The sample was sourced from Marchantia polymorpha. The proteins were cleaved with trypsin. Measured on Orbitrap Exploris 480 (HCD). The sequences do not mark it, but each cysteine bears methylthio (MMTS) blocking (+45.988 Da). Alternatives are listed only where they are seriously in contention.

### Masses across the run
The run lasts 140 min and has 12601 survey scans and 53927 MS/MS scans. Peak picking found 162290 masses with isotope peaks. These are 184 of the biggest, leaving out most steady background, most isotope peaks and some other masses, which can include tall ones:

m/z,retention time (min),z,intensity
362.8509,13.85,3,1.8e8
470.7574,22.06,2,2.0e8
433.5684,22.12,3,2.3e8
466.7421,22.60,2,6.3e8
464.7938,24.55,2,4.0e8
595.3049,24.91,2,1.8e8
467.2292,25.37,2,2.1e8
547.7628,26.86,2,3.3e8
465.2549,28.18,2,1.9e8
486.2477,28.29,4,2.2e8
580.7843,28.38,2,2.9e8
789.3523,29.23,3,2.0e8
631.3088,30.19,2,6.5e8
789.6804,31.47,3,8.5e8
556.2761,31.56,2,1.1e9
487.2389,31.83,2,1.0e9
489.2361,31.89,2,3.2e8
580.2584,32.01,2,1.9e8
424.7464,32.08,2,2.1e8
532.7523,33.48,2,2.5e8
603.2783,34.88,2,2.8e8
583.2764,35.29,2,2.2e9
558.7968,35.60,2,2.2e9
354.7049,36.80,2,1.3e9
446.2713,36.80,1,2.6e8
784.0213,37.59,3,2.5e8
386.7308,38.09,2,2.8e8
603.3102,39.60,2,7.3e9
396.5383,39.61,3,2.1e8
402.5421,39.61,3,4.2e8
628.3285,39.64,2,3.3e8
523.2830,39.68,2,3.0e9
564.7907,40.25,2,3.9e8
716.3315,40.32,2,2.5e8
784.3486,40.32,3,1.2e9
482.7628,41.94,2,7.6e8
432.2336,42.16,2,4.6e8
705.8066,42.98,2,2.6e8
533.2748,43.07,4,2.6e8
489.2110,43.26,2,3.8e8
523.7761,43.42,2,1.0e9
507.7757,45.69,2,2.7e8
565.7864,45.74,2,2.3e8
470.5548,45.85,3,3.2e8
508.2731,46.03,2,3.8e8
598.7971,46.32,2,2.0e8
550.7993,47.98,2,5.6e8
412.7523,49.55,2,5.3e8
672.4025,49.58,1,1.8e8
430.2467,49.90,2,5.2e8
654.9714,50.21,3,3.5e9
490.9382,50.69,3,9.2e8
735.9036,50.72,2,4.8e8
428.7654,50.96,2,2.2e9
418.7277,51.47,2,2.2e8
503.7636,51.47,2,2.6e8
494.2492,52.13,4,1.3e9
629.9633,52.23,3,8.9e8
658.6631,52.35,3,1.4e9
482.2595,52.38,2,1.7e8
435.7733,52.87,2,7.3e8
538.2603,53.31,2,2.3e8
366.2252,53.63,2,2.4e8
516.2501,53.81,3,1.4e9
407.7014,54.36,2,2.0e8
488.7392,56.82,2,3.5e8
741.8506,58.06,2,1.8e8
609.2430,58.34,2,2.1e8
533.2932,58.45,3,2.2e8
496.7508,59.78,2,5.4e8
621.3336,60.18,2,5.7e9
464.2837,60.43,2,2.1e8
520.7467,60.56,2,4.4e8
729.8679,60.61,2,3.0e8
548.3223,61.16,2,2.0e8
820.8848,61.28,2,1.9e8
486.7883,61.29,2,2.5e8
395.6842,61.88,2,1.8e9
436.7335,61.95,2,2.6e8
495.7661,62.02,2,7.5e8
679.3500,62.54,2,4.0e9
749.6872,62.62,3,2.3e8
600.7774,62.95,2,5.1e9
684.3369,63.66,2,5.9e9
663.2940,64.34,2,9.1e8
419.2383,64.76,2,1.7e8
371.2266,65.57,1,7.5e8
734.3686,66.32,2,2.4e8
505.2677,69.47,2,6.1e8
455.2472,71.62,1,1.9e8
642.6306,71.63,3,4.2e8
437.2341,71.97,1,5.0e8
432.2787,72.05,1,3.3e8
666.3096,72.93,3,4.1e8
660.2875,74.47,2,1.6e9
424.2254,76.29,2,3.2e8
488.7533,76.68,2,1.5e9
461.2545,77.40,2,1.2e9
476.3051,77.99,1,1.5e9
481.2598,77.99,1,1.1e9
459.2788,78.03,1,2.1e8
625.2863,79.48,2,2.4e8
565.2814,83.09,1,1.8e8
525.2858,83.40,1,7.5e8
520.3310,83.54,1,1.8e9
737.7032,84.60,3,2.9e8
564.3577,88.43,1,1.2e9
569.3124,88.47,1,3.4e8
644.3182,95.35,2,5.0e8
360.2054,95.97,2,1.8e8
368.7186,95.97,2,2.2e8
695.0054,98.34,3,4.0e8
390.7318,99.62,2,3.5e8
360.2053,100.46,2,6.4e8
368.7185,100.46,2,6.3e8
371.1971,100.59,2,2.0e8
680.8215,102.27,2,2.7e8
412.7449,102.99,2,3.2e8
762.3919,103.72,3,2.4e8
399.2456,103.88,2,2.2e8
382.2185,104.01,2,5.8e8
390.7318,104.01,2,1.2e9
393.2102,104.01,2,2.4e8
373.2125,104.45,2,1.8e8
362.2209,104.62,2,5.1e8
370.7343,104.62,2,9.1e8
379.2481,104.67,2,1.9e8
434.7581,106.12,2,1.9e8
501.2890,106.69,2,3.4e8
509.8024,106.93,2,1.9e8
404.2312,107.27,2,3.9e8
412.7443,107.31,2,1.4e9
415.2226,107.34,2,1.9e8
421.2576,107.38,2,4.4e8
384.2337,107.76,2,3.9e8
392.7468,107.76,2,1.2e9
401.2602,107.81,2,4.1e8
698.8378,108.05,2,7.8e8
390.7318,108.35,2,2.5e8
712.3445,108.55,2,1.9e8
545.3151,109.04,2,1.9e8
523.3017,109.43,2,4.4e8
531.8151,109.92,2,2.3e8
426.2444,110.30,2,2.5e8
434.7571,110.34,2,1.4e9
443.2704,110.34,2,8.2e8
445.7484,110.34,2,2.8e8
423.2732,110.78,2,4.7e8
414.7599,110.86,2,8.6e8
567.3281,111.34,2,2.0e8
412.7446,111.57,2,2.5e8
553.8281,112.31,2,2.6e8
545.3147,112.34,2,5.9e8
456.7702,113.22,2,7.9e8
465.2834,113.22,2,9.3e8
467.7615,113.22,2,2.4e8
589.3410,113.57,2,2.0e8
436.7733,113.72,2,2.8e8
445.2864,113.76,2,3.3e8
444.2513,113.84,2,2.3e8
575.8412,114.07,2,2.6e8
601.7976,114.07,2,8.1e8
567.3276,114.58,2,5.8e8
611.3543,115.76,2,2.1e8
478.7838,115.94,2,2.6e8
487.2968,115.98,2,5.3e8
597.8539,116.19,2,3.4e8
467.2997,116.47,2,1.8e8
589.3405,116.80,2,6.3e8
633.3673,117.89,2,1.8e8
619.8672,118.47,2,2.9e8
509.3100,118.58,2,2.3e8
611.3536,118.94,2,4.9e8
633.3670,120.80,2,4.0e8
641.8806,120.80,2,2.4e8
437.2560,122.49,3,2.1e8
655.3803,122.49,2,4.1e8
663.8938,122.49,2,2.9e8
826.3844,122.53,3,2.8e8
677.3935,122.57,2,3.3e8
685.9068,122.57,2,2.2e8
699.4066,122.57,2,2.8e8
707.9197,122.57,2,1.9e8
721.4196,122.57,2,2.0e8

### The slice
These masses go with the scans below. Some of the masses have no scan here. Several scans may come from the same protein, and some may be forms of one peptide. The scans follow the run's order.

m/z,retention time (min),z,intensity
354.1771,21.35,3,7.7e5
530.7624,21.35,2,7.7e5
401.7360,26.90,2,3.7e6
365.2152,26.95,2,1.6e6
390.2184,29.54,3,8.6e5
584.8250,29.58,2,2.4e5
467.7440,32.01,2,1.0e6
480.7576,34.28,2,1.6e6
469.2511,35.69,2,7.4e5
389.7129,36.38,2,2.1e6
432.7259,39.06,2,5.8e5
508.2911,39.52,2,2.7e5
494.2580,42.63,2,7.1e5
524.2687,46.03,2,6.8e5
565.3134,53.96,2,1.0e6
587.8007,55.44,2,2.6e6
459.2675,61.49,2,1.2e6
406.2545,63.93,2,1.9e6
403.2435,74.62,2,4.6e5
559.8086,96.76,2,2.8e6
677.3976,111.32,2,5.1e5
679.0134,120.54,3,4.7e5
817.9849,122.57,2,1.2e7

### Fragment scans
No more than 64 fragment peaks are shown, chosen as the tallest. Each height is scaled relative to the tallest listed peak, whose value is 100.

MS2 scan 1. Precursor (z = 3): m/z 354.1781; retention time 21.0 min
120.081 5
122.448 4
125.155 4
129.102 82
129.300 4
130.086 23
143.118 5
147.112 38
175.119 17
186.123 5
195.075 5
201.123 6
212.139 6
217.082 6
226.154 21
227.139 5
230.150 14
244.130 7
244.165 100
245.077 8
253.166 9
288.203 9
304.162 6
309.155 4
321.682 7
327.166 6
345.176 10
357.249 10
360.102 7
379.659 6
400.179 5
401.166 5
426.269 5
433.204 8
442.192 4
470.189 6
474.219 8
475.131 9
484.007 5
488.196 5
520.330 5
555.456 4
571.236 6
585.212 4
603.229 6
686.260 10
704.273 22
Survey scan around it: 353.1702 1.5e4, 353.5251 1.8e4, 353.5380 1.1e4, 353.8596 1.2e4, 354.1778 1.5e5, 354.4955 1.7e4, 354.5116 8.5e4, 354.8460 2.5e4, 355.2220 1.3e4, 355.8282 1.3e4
Peak annotations: 147.112 y1; 244.165 y2; 357.249 y3; 230.150 b2; 345.176 b3; 474.219 b4; 704.273 b6; 129.102 y1-H2O; 130.086 y1-NH3; 226.154 y2-H2O; 227.139 y2-NH3; 212.139 b2-H2O; 327.166 b3-H2O; 571.236 b5-H2O; 686.260 b6-H2O; 400.179 b7-H2O++; 217.082 int(DE-CO); 244.130 int(KD); 245.077 int(DE); 360.102 int(DED); 475.131 int(DEDD); 488.196 int(KDED)
Best match: TKDEDDIPK
Conf.: 0.90
Protein: Transmembrane 9 superfamily member (Mp_4g15200, A0AAF6BA44)

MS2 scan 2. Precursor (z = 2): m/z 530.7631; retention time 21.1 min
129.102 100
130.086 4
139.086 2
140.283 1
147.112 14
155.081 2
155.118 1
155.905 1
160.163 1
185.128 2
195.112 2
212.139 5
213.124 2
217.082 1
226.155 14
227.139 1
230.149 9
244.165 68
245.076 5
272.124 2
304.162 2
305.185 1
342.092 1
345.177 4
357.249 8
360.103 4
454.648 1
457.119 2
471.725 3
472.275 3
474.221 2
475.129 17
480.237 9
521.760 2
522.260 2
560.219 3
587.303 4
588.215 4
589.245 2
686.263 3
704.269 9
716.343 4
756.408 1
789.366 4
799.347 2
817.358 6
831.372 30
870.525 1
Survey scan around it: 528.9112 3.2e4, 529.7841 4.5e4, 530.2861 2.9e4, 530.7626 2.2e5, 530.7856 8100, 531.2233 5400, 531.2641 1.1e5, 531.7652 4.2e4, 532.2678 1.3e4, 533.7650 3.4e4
Same neutral mass as scan 1, at another charge and at about the same time. Recurring here: scan 1's b2, b3, b4, b6, y1, y2 and y3.
Peak annotations: 147.112 y1; 244.165 y2; 357.249 y3; 472.275 y4; 587.303 y5; 716.343 y6; 831.372 y7; 480.237 y8++; 230.149 b2; 345.177 b3; 474.221 b4; 589.245 b5; 704.269 b6; 817.358 b7; 129.102 y1-H2O; 130.086 y1-NH3; 226.155 y2-H2O; 227.139 y2-NH3; 471.725 y8-NH3++; 212.139 b2-H2O; 213.124 b2-NH3; 686.263 b6-H2O; 799.347 b7-H2O; 789.366 a7; 521.760 p-H2O++; 217.082 int(DE-CO); 245.076 int(DE); 342.092 int(DED-H2O); 360.103 int(DED); 475.129 int(DEDD); 522.260 p-H2O++ iso1
Best match: TKDEDDIPK
Conf.: 0.90
Protein: Transmembrane 9 superfamily member (Mp_4g15200, A0AAF6BA44)

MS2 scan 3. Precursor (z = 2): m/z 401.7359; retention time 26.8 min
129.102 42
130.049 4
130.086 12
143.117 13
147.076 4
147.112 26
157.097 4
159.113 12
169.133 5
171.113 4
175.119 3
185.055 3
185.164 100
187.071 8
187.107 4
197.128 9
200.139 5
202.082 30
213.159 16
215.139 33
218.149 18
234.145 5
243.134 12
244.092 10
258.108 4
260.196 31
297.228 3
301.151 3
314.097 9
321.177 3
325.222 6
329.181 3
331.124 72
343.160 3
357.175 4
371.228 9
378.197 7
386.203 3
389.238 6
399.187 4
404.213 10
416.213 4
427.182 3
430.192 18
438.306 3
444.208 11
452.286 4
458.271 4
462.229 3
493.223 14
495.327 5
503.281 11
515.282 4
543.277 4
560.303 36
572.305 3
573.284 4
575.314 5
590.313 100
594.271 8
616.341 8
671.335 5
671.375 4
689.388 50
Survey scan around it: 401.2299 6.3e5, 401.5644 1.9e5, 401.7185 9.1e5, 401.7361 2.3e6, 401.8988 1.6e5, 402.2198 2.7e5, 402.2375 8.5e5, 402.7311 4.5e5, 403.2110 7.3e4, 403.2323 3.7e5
Peak annotations: 147.112 y1; 260.196 y2; 389.238 y3; 503.281 y4; 590.313 y5; 689.388 y6; 213.159 b2; 543.277 b5; 129.102 y1-H2O; 130.086 y1-NH3; 371.228 y3-H2O; 572.305 y5-H2O; 573.284 y5-NH3; 671.375 y6-H2O; 185.164 a2; 515.282 a5; 159.113 int(VS-CO); 187.107 int(VS); 202.082 int(SN); 215.139 int(EI-CO); 243.134 int(EI); 244.092 int(NE); 301.151 int(VSN); 331.124 int(SNE); 357.175 int(NEI); 430.192 int(VSNE); 444.208 int(SNEI)
Best match: IVSNEIK
Conf.: 0.95
Protein: SEC7 domain-containing protein (AXG93_2637s1050, A0A176VEI4)

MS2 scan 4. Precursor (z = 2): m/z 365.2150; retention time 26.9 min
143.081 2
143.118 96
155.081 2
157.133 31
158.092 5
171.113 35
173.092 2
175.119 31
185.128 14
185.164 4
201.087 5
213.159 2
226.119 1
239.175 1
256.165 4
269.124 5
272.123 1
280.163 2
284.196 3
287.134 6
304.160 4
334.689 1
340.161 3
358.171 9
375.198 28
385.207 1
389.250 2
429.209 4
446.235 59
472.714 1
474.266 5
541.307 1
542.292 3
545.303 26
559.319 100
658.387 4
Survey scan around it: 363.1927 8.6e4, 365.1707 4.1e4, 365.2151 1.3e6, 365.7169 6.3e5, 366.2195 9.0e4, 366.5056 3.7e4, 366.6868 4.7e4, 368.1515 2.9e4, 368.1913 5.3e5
Peak annotations: 175.119 y1; 304.160 y2; 375.198 y3; 474.266 y4; 545.303 y5; 658.387 y6; 185.128 b2; 256.165 b3; 158.092 y1-NH3; 287.134 y2-NH3; 358.171 y3-NH3; 157.133 a2; 284.196 int(IAV)
Best match: AIAVAER
Conf.: 0.95
Protein: t-SNARE coiled-coil homology domain-containing protein (AXG93_4625s1030, A0A176VTC6)

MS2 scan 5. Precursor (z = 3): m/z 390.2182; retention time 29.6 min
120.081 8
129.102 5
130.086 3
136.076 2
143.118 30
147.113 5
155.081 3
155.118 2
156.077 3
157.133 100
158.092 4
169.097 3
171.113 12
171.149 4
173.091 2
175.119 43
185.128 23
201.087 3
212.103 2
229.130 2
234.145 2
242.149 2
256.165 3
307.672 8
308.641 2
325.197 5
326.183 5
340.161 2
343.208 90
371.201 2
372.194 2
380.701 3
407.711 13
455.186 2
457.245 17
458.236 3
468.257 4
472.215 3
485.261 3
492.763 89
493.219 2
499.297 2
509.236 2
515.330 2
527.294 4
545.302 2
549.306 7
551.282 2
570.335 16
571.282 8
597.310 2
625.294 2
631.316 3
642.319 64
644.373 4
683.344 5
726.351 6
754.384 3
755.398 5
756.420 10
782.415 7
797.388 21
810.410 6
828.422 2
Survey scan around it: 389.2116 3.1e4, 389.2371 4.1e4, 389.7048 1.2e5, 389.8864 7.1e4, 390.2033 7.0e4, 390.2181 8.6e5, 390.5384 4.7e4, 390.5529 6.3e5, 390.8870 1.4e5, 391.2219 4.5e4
Relative to scan 4, this peptide measures about 439.22 Da heavier. Recurring here: that scan's b2, b3 and y1.
Peak annotations: 175.119 y1; 343.208 y3; 458.236 y4; 307.672 y5++; 372.194 y6++; 407.711 y7++; 457.245 y8++; 492.763 y9++; 549.306 y10++; 185.128 b2; 256.165 b3; 158.092 y1-NH3; 229.130 y2-NH3; 325.197 y3-H2O; 326.183 y3-NH3; 597.310 y5-NH3; 726.351 y6-NH3; 797.388 y7-NH3; 157.133 a2; 143.118 int(AV-CO); 169.097 int(PA); 171.113 int(AV); 173.091 int(AE-CO); 201.087 int(AE); 242.149 int(AVA); 472.215 int(AERD)
Best match: AIAVAERDPAR
Conf.: 0.99
Protein: t-SNARE coiled-coil homology domain-containing protein (AXG93_4625s1030, A0A176VTC6)

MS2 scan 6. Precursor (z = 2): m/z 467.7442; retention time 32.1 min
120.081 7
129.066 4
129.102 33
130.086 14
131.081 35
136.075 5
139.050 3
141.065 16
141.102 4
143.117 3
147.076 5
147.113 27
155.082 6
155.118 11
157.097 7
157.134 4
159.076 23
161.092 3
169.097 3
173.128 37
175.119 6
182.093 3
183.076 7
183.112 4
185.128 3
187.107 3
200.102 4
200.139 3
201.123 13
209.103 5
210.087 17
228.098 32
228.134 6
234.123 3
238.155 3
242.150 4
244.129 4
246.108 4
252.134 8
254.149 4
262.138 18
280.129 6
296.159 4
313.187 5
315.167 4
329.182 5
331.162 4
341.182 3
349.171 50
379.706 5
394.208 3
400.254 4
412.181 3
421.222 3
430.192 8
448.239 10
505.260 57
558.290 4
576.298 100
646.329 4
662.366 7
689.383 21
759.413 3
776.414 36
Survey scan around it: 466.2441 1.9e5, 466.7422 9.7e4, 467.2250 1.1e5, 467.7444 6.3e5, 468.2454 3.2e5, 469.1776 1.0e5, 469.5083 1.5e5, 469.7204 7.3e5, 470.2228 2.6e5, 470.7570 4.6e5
Peak annotations: 147.113 y1; 262.138 y2; 349.171 y3; 448.239 y4; 505.260 y5; 576.298 y6; 689.383 y7; 776.414 y8; 159.076 b2; 246.108 b3; 129.102 y1-H2O; 130.086 y1-NH3; 244.129 y2-H2O; 331.162 y3-H2O; 558.290 y6-H2O; 379.706 y8-H2O++; 141.065 b2-H2O; 228.098 b3-H2O; 341.182 b4-H2O; 131.081 a2; 129.066 int(AG); 157.097 int(GV); 157.134 int(LA-CO); 169.097 int(VS-H2O); 173.128 int(SL-CO); 183.112 int(SL-H2O); 185.128 int(LA); 187.107 int(VS); 201.123 int(SL); 228.134 int(AGV); 242.150 int(LAG); 315.167 int(AGVS); 329.182 int(SLAG)
Best match: GTSLAGVSDK
Conf.: 0.99
Protein: BAT2 N-terminal domain-containing protein (AXG93_4291s1000, A0A176VQG3)

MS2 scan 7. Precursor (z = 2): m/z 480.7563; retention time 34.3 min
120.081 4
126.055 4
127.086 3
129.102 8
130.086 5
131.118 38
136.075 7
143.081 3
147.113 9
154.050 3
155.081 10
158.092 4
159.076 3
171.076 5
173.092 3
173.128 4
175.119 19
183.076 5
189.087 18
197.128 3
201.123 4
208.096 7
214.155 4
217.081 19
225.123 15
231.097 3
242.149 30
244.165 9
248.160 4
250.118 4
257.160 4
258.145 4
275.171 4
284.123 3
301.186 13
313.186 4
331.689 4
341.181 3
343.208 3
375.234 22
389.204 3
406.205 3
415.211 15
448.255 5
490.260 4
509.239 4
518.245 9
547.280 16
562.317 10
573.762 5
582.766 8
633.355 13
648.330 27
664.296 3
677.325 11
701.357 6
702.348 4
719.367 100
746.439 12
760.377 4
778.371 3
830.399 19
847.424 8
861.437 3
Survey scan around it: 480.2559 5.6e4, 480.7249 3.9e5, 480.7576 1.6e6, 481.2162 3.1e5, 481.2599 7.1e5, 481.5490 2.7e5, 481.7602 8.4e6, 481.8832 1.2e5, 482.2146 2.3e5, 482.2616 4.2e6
Peak annotations: 175.119 y1; 375.234 y3; 490.260 y4; 547.280 y5; 648.330 y6; 719.367 y7; 847.424 y8; 242.149 b2; 313.186 b3; 158.092 y1-NH3; 701.357 y7-H2O; 830.399 y8-NH3; 415.211 y8-H2O++; 225.123 b2-NH3; 214.155 a2; 155.081 int(AT-H2O); 159.076 int(TG); 173.092 int(AT); 173.128 int(SL-CO); 201.123 int(SL)
Best match: LQATGDSLR
Conf.: 0.99
Protein: Golgin-84 (Mp_6g16000, A0AAF6BSJ7)

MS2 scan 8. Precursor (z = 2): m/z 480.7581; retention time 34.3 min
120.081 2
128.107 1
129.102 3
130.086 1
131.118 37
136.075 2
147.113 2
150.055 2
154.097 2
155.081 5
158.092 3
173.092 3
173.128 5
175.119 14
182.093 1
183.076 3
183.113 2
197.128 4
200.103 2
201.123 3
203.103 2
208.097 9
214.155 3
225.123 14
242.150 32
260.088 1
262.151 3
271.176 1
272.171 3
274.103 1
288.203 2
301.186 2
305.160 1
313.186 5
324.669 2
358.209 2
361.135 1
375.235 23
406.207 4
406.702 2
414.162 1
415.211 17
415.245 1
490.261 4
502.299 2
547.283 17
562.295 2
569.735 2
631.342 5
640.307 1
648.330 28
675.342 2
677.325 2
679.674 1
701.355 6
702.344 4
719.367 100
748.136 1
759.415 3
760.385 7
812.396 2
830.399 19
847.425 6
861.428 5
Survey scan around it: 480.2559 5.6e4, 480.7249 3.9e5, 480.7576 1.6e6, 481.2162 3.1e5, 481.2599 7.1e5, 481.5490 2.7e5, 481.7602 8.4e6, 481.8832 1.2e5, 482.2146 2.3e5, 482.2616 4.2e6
The same precursor as scan 7 and at about the same time. Recurring here: that scan's b3, y1, y3, y4, y5, y6, y7 and y8.
Peak annotations: 175.119 y1; 288.203 y2; 375.235 y3; 490.261 y4; 547.283 y5; 648.330 y6; 324.669 y6++; 719.367 y7; 847.425 y8; 242.150 b2; 313.186 b3; 158.092 y1-NH3; 271.176 y2-NH3; 358.209 y3-NH3; 701.355 y7-H2O; 702.344 y7-NH3; 830.399 y8-NH3; 415.211 y8-H2O++; 225.123 b2-NH3; 214.155 a2; 155.081 int(AT-H2O); 173.092 int(AT); 173.128 int(SL-CO); 183.113 int(SL-H2O); 200.103 int(QA); 201.123 int(SL); 260.088 int(GDS); 274.103 int(TGD); 361.135 int(TGDS)
Best match: LQATGDSLR
Conf.: 0.99
Protein: Golgin-84 (Mp_6g16000, A0AAF6BSJ7)

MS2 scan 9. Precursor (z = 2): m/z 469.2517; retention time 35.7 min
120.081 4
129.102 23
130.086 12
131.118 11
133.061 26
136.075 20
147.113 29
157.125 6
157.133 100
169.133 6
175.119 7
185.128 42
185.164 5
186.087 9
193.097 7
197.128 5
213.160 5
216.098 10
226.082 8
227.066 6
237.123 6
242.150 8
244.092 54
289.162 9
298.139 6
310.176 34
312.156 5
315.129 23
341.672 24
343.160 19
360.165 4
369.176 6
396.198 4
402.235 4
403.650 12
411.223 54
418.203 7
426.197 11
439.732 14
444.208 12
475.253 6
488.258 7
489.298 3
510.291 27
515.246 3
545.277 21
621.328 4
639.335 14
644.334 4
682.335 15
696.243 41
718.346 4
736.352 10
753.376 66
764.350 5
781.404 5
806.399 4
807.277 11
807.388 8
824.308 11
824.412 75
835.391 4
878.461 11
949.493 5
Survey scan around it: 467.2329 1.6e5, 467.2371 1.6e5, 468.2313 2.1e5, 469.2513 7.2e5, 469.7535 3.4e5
Peak annotations: 147.113 y1; 310.176 y2; 411.223 y3; 510.291 y4; 639.335 y5; 753.376 y6; 824.412 y7; 185.128 b2; 129.102 y1-H2O; 130.086 y1-NH3; 621.328 y5-H2O; 736.352 y6-NH3; 806.399 y7-H2O; 807.388 y7-NH3; 157.133 a2; 186.087 int(AN); 216.098 int(NE-CO); 226.082 int(NE-H2O); 244.092 int(NE); 315.129 int(ANE); 343.160 int(NEV); 444.208 int(NEVT); 136.075 imm Y
Best match: LANEVTYK
Conf.: 0.99
Protein: DNA helicase (AXG93_2318s1130, A0A176VR81)

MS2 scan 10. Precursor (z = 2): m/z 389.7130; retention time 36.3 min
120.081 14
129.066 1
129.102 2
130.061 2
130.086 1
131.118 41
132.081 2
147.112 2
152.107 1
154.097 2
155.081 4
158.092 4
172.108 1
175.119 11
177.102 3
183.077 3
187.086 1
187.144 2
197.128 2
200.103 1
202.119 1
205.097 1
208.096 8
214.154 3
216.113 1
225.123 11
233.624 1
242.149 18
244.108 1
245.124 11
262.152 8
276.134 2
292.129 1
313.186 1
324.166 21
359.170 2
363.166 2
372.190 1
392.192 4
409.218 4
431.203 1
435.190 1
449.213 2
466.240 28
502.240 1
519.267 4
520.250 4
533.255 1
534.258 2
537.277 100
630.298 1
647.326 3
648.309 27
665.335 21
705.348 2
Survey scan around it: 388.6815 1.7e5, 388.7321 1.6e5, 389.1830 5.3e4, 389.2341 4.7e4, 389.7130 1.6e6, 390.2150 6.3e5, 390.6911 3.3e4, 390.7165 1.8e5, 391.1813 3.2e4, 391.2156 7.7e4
Peak annotations: 175.119 y1; 262.152 y2; 409.218 y3; 466.240 y4; 233.624 y4++; 537.277 y5; 665.335 y6; 242.149 b2; 313.186 b3; 158.092 y1-NH3; 245.124 y2-NH3; 392.192 y3-NH3; 449.213 y4-NH3; 519.267 y5-H2O; 520.250 y5-NH3; 647.326 y6-H2O; 648.309 y6-NH3; 324.166 y6-H2O++; 225.123 b2-NH3; 214.154 a2; 129.066 int(AG); 172.108 int(QA-CO); 177.102 int(GF-CO); 200.103 int(QA); 205.097 int(GF); 276.134 int(AGF); 292.129 int(GFS); 363.166 int(AGFS); 120.081 imm F
Best match: LQAGFSR
Conf.: 0.99
Protein: t-SNARE coiled-coil homology domain-containing protein (AXG93_4625s1030, A0A176VTC6)

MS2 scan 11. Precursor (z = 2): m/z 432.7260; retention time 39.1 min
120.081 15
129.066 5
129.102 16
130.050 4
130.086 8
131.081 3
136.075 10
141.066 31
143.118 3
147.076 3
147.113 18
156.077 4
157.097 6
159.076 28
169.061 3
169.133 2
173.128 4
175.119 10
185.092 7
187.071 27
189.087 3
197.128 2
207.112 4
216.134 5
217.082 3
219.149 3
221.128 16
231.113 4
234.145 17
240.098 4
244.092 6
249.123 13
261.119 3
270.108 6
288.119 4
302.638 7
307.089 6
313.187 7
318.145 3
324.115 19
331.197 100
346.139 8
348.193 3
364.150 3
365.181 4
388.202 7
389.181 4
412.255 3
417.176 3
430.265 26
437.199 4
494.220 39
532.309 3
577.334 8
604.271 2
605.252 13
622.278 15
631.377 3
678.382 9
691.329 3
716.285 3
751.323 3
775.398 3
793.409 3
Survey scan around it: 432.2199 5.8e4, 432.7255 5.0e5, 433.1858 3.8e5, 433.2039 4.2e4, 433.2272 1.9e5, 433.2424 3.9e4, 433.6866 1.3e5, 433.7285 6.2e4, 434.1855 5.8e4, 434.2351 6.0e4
Peak annotations: 147.113 y1; 234.145 y2; 331.197 y3; 430.265 y4; 577.334 y5; 678.382 y6; 793.409 y7; 187.071 b2; 288.119 b3; 129.102 y1-H2O; 130.086 y1-NH3; 216.134 y2-H2O; 313.187 y3-H2O; 412.255 y4-H2O; 775.398 y7-H2O; 388.202 y7-H2O++; 169.061 b2-H2O; 270.108 b3-H2O; 417.176 b4-H2O; 159.076 a2; 157.097 int(PS-CO); 169.133 int(VP-CO); 185.092 int(PS); 189.087 int(DT-CO); 197.128 int(VP); 217.082 int(DT); 221.128 int(TF-CO); 231.113 int(TF-H2O); 249.123 int(TF); 346.139 int(DTF-H2O); 348.193 int(TFV); 364.150 int(DTF); 120.081 imm F
Best match: ADTFVPSK
Conf.: 0.99
Protein: SEC7 domain-containing protein (AXG93_2637s1050, A0A176VEI4)

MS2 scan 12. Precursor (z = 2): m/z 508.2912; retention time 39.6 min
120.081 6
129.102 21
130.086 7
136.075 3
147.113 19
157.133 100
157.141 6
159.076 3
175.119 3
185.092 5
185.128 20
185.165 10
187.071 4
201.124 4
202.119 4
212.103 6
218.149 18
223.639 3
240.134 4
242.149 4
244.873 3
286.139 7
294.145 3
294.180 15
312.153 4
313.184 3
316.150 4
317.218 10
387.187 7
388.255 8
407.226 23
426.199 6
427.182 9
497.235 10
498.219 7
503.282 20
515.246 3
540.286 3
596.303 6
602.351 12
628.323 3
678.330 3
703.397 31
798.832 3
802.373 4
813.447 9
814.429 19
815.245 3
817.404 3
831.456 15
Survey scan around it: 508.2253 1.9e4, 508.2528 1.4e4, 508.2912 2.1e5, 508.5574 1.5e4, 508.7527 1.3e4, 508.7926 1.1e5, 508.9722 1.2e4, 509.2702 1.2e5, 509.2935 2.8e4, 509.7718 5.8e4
Peak annotations: 147.113 y1; 218.149 y2; 317.218 y3; 388.255 y4; 503.282 y5; 602.351 y6; 703.397 y7; 831.456 y8; 185.128 b2; 313.184 b3; 628.323 b6; 129.102 y1-H2O; 130.086 y1-NH3; 201.124 y2-NH3; 813.447 y8-H2O; 814.429 y8-NH3; 407.226 y8-H2O++; 157.133 a2; 159.076 int(DA-CO); 187.071 int(DA); 242.149 int(IQ); 286.139 int(VDA); 316.150 int(TVD); 387.187 int(TVDA)
Best match: AIQTVDAVAK
Conf.: 0.99
Protein: Exocyst complex component SEC5 (Mp_4g01630, A0AAF6B586)

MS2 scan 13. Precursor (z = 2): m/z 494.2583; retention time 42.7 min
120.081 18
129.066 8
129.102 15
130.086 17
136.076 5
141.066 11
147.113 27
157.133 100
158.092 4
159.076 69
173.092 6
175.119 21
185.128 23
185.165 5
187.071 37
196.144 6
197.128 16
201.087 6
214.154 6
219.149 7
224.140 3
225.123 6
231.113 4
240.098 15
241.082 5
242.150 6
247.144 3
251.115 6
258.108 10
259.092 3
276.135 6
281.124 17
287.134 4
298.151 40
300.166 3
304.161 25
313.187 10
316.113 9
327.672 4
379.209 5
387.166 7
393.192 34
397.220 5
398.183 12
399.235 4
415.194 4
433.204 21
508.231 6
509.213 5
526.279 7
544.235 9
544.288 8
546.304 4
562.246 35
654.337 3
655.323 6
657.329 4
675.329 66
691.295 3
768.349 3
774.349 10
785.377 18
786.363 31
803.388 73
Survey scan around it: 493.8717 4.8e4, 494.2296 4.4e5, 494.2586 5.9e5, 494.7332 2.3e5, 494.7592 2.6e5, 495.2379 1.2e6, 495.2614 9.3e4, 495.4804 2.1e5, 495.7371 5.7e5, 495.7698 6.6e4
Peak annotations: 175.119 y1; 304.161 y2; 433.204 y3; 562.246 y4; 675.329 y5; 803.388 y6; 185.128 b2; 313.187 b3; 158.092 y1-NH3; 287.134 y2-NH3; 415.194 y3-H2O; 544.235 y4-H2O; 785.377 y6-H2O; 786.363 y6-NH3; 393.192 y6-H2O++; 157.133 a2; 214.154 int(IQ-CO); 241.082 int(EE-H2O); 242.150 int(IQ); 259.092 int(EE)
Best match: AIQLEEER
Conf.: 0.99
Protein: BAT2 N-terminal domain-containing protein (AXG93_4291s1000, A0A176VQG3)

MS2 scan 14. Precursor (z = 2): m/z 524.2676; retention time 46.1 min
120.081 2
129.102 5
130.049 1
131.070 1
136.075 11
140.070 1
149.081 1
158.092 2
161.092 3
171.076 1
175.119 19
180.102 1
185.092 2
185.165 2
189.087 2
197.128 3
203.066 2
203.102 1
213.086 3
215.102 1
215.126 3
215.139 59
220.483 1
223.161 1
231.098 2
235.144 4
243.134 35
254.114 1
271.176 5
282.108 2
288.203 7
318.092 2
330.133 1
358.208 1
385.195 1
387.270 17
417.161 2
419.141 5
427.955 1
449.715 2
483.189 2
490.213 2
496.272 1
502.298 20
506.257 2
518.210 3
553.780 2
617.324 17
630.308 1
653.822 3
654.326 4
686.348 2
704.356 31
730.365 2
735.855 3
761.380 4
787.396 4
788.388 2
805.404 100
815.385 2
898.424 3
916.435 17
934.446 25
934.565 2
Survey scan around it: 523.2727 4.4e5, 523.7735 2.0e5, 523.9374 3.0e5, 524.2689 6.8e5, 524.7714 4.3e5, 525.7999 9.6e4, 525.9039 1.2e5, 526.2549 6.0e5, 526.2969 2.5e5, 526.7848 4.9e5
Peak annotations: 175.119 y1; 288.203 y2; 387.270 y3; 502.298 y4; 617.324 y5; 704.356 y6; 805.404 y7; 934.446 y8; 243.134 b2; 158.092 y1-NH3; 271.176 y2-NH3; 686.348 y6-H2O; 787.396 y7-H2O; 916.435 y8-H2O; 215.139 a2; 161.092 int(TS-CO); 171.076 int(TS-H2O); 189.087 int(TS); 203.066 int(SD); 203.102 int(ET-CO); 213.086 int(ET-H2O); 215.102 int(DV); 231.098 int(ET); 318.092 int(SDD); 417.161 int(SDDV); 419.141 int(TSDD)
Best match: LETSDDVIR
Conf.: 0.99
Protein: SEC7 domain-containing protein (AXG93_2637s1050, A0A176VEI4)

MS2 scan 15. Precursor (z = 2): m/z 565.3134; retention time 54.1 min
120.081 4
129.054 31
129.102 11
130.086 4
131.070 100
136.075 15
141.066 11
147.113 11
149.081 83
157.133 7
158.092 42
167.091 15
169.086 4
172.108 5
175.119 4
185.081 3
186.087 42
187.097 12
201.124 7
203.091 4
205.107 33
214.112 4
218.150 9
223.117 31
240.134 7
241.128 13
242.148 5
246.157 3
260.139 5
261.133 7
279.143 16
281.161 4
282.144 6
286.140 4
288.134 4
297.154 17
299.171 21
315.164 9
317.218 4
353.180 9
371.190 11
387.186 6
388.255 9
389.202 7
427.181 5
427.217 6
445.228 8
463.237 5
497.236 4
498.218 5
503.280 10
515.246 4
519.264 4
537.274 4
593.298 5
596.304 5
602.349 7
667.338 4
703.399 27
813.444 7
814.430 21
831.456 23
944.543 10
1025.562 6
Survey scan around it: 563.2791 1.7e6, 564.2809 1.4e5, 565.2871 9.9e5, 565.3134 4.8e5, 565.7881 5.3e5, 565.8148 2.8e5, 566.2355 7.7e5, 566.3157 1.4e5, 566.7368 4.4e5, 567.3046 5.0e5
Relative to scan 12, this peptide measures about 114.04 Da heavier. The peaks in common include scan 12's y1, y2, y3, y4, y5, y6, y7 and y8. Shifted by that mass: that scan's b2 to 299.171 (b3 here).
Peak annotations: 147.113 y1; 218.150 y2; 317.218 y3; 388.255 y4; 503.280 y5; 602.349 y6; 703.399 y7; 831.456 y8; 944.543 y9; 186.087 b2; 299.171 b3; 129.102 y1-H2O; 130.086 y1-NH3; 201.124 y2-NH3; 813.444 y8-H2O; 814.430 y8-NH3; 281.161 b3-H2O; 282.144 b3-NH3; 158.092 a2; 242.148 int(AVA); 286.140 int(VDA); 387.186 int(TVDA)
Best match: NAIQTVDAVAK
Conf.: 0.99
Protein: Exocyst complex component SEC5 (Mp_4g01630, A0AAF6B586)

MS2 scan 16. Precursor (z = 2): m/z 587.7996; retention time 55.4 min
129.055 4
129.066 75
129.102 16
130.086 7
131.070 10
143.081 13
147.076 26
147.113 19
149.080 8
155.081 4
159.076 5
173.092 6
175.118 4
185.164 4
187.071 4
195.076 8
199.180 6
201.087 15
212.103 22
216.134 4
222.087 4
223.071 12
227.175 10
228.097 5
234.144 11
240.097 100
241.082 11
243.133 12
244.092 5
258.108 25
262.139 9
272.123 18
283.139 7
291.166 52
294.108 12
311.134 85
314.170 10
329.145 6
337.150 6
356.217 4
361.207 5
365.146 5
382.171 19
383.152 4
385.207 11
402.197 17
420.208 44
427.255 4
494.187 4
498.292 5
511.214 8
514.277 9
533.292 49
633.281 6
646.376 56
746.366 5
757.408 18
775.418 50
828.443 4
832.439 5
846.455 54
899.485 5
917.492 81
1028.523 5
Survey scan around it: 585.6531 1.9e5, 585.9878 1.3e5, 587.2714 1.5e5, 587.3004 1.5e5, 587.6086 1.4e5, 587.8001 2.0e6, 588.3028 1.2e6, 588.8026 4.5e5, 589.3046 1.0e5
Peak annotations: 147.113 y1; 234.144 y2; 291.166 y3; 420.208 y4; 533.292 y5; 646.376 y6; 775.418 y7; 846.455 y8; 917.492 y9; 258.108 b2; 329.145 b3; 129.102 y1-H2O; 130.086 y1-NH3; 216.134 y2-H2O; 402.197 y4-H2O; 757.408 y7-H2O; 828.443 y8-H2O; 899.485 y9-H2O; 1028.523 y10-NH3; 514.277 y10-H2O++; 240.097 b2-H2O; 241.082 b2-NH3; 311.134 b3-H2O; 382.171 b4-H2O; 383.152 b4-NH3; 511.214 b5-H2O; 143.081 int(AA); 159.076 int(EG-CO); 173.092 int(AE-CO); 187.071 int(EG); 199.180 int(LL-CO); 201.087 int(AE); 227.175 int(LL); 243.133 int(EL); 272.123 int(AAE); 314.170 int(AEL); 356.217 int(ELL); 385.207 int(AAEL); 427.255 int(AELL)
Best match: EQAAELLEGSK
Conf.: 0.99
Protein: peptidylprolyl isomerase (AXG93_1468s1000, A0A176W5K0)

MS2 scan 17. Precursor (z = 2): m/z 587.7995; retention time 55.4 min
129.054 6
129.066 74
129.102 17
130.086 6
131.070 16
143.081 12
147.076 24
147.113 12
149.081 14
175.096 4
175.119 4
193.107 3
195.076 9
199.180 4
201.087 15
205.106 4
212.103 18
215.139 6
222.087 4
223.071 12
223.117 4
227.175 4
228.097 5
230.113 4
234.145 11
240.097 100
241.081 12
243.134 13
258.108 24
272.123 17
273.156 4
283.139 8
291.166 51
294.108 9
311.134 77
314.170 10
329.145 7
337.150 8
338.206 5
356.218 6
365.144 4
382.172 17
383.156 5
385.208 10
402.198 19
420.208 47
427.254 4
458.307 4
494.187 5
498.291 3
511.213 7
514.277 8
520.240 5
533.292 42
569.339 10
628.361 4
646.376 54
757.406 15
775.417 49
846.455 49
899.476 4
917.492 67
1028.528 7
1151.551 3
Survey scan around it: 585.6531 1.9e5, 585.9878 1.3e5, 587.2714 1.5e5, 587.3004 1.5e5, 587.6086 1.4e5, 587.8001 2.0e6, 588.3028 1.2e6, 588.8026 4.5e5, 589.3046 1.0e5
Same precursor as scan 16 and at about the same time. The peaks in common include scan 16's y2, y3, y4, y5, y6, y7, y8 and y9.
Peak annotations: 147.113 y1; 234.145 y2; 291.166 y3; 420.208 y4; 533.292 y5; 646.376 y6; 775.417 y7; 846.455 y8; 917.492 y9; 258.108 b2; 329.145 b3; 129.102 y1-H2O; 130.086 y1-NH3; 273.156 y3-H2O; 402.198 y4-H2O; 628.361 y6-H2O; 757.406 y7-H2O; 899.476 y9-H2O; 1028.528 y10-NH3; 514.277 y10-H2O++; 240.097 b2-H2O; 241.081 b2-NH3; 311.134 b3-H2O; 382.172 b4-H2O; 383.156 b4-NH3; 511.213 b5-H2O; 230.113 a2; 143.081 int(AA); 199.180 int(LL-CO); 201.087 int(AE); 215.139 int(EL-CO); 227.175 int(LL); 243.134 int(EL); 272.123 int(AAE); 314.170 int(AEL); 338.206 int(ELL-H2O); 356.218 int(ELL); 385.208 int(AAEL); 427.254 int(AELL)
Best match: EQAAELLEGSK
Conf.: 0.99
Protein: peptidylprolyl isomerase (AXG93_1468s1000, A0A176W5K0)

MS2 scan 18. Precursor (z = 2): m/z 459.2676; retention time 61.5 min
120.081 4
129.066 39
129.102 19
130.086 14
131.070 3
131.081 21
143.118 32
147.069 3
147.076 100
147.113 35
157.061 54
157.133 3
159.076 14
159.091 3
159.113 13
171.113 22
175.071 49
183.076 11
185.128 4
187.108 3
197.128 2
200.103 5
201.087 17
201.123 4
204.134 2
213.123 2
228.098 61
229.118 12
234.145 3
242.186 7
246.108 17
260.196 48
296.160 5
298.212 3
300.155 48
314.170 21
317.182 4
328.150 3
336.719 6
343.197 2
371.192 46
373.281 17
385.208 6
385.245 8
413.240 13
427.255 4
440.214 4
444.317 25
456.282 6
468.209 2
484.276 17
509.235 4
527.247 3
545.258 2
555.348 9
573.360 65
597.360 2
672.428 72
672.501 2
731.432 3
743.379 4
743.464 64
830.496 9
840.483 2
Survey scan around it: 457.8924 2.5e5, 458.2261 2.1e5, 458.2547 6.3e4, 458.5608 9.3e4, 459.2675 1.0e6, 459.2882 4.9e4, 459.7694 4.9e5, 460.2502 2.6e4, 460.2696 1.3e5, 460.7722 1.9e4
Peak annotations: 147.113 y1; 260.196 y2; 373.281 y3; 444.317 y4; 573.360 y5; 672.428 y6; 336.719 y6++; 743.464 y7; 830.496 y8; 175.071 b2; 246.108 b3; 545.258 b6; 129.102 y1-H2O; 130.086 y1-NH3; 242.186 y2-H2O; 555.348 y5-H2O; 157.061 b2-H2O; 228.098 b3-H2O; 527.247 b6-H2O; 147.076 a2; 131.081 int(SA-CO); 143.118 int(AV-CO); 157.133 int(AI-CO); 159.076 int(SA); 171.113 int(AV); 183.076 int(EA-H2O); 185.128 int(AI); 201.087 int(EA); 201.123 int(VE-CO); 229.118 int(VE); 296.160 int(EAI-H2O); 298.212 int(AIL); 300.155 int(AVE); 314.170 int(EAI); 371.192 int(AVEA); 413.240 int(VEAI); 427.255 int(EAIL)
Best match: SSAVEAILK
Conf.: 0.99
Protein: peptidylprolyl isomerase (AXG93_1468s1000, A0A176W5K0)

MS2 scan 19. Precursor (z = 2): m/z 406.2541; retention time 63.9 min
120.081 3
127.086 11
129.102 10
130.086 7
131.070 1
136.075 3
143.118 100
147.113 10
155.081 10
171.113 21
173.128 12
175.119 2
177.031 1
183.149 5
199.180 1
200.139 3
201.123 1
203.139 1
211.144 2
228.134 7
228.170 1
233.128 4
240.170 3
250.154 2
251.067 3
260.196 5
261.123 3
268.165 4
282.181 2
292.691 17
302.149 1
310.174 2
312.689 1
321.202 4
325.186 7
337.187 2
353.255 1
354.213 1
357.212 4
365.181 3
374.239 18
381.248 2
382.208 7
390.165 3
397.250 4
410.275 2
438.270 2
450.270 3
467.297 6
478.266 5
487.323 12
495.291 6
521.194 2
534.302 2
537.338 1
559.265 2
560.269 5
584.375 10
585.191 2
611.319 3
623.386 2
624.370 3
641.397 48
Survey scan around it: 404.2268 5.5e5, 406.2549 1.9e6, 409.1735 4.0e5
Peak annotations: 147.113 y1; 260.196 y2; 374.239 y3; 487.323 y4; 584.375 y5; 292.691 y5++; 641.397 y6; 321.202 y6++; 171.113 b2; 228.134 b3; 325.186 b4; 438.270 b5; 129.102 y1-H2O; 130.086 y1-NH3; 357.212 y3-NH3; 624.370 y6-NH3; 312.689 y6-NH3++; 534.302 b6-H2O; 143.118 a2; 200.139 a3; 410.275 a5; 397.250 p-H2O++; 127.086 int(GP-CO); 155.081 int(GP); 183.149 int(PI-CO); 211.144 int(PI); 268.165 int(LGP); 381.248 int(LGPI); 382.208 int(GPIN)
Best match: GLGPINLK
Conf.: 0.99
Protein: Exocyst complex component SEC5 (Mp_4g01630, A0AAF6B586)

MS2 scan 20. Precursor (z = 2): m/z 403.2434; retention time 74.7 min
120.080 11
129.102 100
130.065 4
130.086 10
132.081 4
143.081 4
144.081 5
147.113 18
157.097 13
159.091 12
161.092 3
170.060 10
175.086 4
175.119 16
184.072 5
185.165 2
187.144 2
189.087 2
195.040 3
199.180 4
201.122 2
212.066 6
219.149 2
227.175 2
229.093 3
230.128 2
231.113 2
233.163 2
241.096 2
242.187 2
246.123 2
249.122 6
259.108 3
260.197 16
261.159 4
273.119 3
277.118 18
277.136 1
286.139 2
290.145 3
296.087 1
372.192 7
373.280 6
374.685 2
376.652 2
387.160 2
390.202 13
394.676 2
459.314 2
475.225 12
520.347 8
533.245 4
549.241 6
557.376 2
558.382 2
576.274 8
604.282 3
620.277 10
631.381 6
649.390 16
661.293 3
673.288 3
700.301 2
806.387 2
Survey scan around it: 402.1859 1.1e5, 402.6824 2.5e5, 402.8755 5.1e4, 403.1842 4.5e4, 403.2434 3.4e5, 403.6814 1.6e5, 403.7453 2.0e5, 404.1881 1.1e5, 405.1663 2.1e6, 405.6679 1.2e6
Peak annotations: 147.113 y1; 260.197 y2; 373.280 y3; 520.347 y4; 649.390 y5; 157.097 b2; 286.139 b3; 130.086 y1-NH3; 242.187 y2-H2O; 631.381 y5-H2O; 129.102 a2; 199.180 int(LI-CO); 227.175 int(LI); 233.163 int(FL-CO); 249.122 int(EF-CO); 259.108 int(EF-H2O); 261.159 int(FL); 277.118 int(EF); 372.192 int(EFL-H2O); 390.202 int(EFL); 120.080 imm F
Best match: GVEFLIK
Conf.: 0.95
Protein: SEC7 domain-containing protein (AXG93_2637s1050, A0A176VEI4)

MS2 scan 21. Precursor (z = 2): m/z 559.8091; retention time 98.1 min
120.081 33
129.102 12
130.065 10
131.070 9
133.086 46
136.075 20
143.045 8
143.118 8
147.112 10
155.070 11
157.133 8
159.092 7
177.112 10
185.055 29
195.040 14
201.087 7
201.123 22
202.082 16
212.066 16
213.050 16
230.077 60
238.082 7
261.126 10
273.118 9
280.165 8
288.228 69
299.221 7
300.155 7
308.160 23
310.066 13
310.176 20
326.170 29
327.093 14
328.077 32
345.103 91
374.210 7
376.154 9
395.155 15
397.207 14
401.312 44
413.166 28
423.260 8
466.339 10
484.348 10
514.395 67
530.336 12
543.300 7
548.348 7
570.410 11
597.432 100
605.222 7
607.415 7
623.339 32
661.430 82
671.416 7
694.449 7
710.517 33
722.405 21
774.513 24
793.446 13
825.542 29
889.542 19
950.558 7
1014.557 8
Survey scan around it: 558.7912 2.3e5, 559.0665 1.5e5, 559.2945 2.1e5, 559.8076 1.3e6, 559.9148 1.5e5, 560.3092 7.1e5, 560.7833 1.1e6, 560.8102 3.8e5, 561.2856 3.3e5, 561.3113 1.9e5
Peak annotations: 147.112 y1; 310.176 y2; 423.260 y3; 623.339 y5; 722.405 y6; 793.446 y7; 326.170 b3; 397.207 b4; 129.102 y1-H2O; 308.160 b3-H2O; 136.075 imm Y
Best match: (pyro)-QTLAVAEIYK
Conf.: 0.90
Protein: peptidylprolyl isomerase (AXG93_1468s1000, A0A176W5K0)

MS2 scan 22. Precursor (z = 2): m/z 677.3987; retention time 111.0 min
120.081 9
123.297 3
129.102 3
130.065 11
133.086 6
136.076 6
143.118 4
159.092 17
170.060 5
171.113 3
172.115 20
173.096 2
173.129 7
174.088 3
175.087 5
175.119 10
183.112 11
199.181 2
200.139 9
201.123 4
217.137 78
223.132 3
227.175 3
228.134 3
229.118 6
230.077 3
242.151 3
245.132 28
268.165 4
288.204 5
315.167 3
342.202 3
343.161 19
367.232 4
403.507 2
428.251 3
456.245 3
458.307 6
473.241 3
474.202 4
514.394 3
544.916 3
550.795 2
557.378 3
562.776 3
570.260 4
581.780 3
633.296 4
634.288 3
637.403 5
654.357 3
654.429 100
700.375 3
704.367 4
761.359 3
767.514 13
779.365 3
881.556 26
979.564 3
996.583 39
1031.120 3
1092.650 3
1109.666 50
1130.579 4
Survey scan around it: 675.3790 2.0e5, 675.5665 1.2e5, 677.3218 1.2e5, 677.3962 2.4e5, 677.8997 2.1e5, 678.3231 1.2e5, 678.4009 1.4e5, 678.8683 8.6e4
Peak annotations: 175.119 y1; 288.204 y2; 458.307 y4; 557.378 y5; 654.429 y6; 767.514 y7; 881.556 y8; 996.583 y9; 1109.666 y10; 245.132 b2; 473.241 b4; 700.375 b6; 637.403 y6-NH3; 979.564 y9-NH3; 1092.650 y10-NH3; 570.260 b5-NH3; 217.137 a2; 143.118 int(VA-CO); 171.113 int(VA); 199.181 int(IL-CO); 200.139 int(NL-CO); 201.123 int(LD-CO); 227.175 int(IL); 228.134 int(NL); 229.118 int(LD); 230.077 int(DN); 268.165 int(PVA); 342.202 int(ILD); 343.161 int(LDN); 367.232 int(PVAV); 456.245 int(ILDN)
Best match: MILDNLPVAVLR
Conf.: 0.99
Protein: Transmembrane 9 superfamily member (Mp_4g15200, A0AAF6BA44)

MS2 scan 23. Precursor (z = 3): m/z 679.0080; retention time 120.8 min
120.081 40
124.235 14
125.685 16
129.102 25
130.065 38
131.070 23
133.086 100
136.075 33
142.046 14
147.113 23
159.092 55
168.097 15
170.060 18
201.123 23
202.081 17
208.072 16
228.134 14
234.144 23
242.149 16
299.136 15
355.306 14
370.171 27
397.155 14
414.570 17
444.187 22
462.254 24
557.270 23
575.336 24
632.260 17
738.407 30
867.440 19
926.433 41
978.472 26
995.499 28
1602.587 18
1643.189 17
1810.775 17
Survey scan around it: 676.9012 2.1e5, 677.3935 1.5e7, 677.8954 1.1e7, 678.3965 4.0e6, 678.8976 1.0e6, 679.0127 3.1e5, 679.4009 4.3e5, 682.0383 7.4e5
Peak annotations: 147.113 y1; 234.144 y2; 462.254 y4; 575.336 y5; 738.407 y6; 867.440 y7; 995.499 y8; 444.187 b3; 557.270 b4; 926.433 b8; 129.102 y1-H2O; 978.472 y8-NH3; 201.123 int(LS); 202.081 int(SN); 242.149 int(QL); 299.136 int(PSN); 370.171 int(PSNA); 136.075 imm Y; 159.092 imm W
Best match: WEQLPSNAIQEYLDLSK isolated at M+1
Conf.: 0.98
Protein: t-SNARE coiled-coil homology domain-containing protein (AXG93_4625s1030, A0A176VTC6)

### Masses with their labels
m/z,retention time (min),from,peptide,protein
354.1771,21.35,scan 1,TKDEDDIPK,Transmembrane 9 superfamily member (A0AAF6BA44)
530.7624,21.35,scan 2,TKDEDDIPK,Transmembrane 9 superfamily member (A0AAF6BA44)
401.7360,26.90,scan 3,IVSNEIK,SEC7 domain-containing protein (A0A176VEI4)
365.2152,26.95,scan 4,AIAVAER,t-SNARE coiled-coil homology domain-containing protein (A0A176VTC6)
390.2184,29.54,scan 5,AIAVAERDPAR,t-SNARE coiled-coil homology domain-containing protein (A0A176VTC6)
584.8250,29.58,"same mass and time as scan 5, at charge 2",AIAVAERDPAR,t-SNARE coiled-coil homology domain-containing protein (A0A176VTC6)
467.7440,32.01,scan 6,GTSLAGVSDK,BAT2 N-terminal domain-containing protein (A0A176VQG3)
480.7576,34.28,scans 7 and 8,LQATGDSLR,Golgin-84 (A0AAF6BSJ7)
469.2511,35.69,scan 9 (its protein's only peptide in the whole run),LANEVTYK,DNA helicase (A0A176VR81) (rests on one peptide)
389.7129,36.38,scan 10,LQAGFSR,t-SNARE coiled-coil homology domain-containing protein (A0A176VTC6)
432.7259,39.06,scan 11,ADTFVPSK,SEC7 domain-containing protein (A0A176VEI4)
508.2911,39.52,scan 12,AIQTVDAVAK,Exocyst complex component SEC5 (A0AAF6B586)
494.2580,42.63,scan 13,AIQLEEER,BAT2 N-terminal domain-containing protein (A0A176VQG3)
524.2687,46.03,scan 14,LETSDDVIR,SEC7 domain-containing protein (A0A176VEI4)
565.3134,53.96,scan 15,NAIQTVDAVAK,Exocyst complex component SEC5 (A0AAF6B586)
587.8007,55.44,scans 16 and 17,EQAAELLEGSK,peptidylprolyl isomerase (A0A176W5K0)
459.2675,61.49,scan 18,SSAVEAILK,peptidylprolyl isomerase (A0A176W5K0)
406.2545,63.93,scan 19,GLGPINLK,Exocyst complex component SEC5 (A0AAF6B586)
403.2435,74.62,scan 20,GVEFLIK,SEC7 domain-containing protein (A0A176VEI4)
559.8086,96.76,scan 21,(pyro)-QTLAVAEIYK,peptidylprolyl isomerase (A0A176W5K0)
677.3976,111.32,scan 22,MILDNLPVAVLR,Transmembrane 9 superfamily member (A0AAF6BA44)
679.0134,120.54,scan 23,WEQLPSNAIQEYLDLSK isolated at M+1,t-SNARE coiled-coil homology domain-containing protein (A0A176VTC6)
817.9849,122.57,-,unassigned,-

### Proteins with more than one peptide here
- Scans 1, 2 and 22: 2 peptides of Transmembrane 9 superfamily member (Mp_4g15200, A0AAF6BA44). These scans cover residues 138-158 of its 647 residues.
- Scans 3, 11, 14 and 20: 4 peptides of SEC7 domain-containing protein (AXG93_2637s1050, A0A176VEI4). These scans cover residues 801-807, 960-966, 969-976 and 1004-1012 of its 1955 residues.
- Scans 4, 5, 10 and 23: 4 peptides of t-SNARE coiled-coil homology domain-containing protein (AXG93_4625s1030, A0A176VTC6). These scans cover residues 21-44 and 63-73 of its 254 residues.
- Scans 6 and 13: 2 peptides of BAT2 N-terminal domain-containing protein (AXG93_4291s1000, A0A176VQG3). These scans cover residues 846-853 and 2033-2042 of its 2921 residues.
- Scans 12, 15 and 19: 3 peptides of Exocyst complex component SEC5 (Mp_4g01630, A0AAF6B586). These scans cover residues 171-178 and 307-317 of its 1178 residues.
- Scans 16, 17, 18 and 21: 3 peptides of peptidylprolyl isomerase (AXG93_1468s1000, A0A176W5K0). These scans cover residues 159-167, 482-491 and 527-537 of its 557 residues.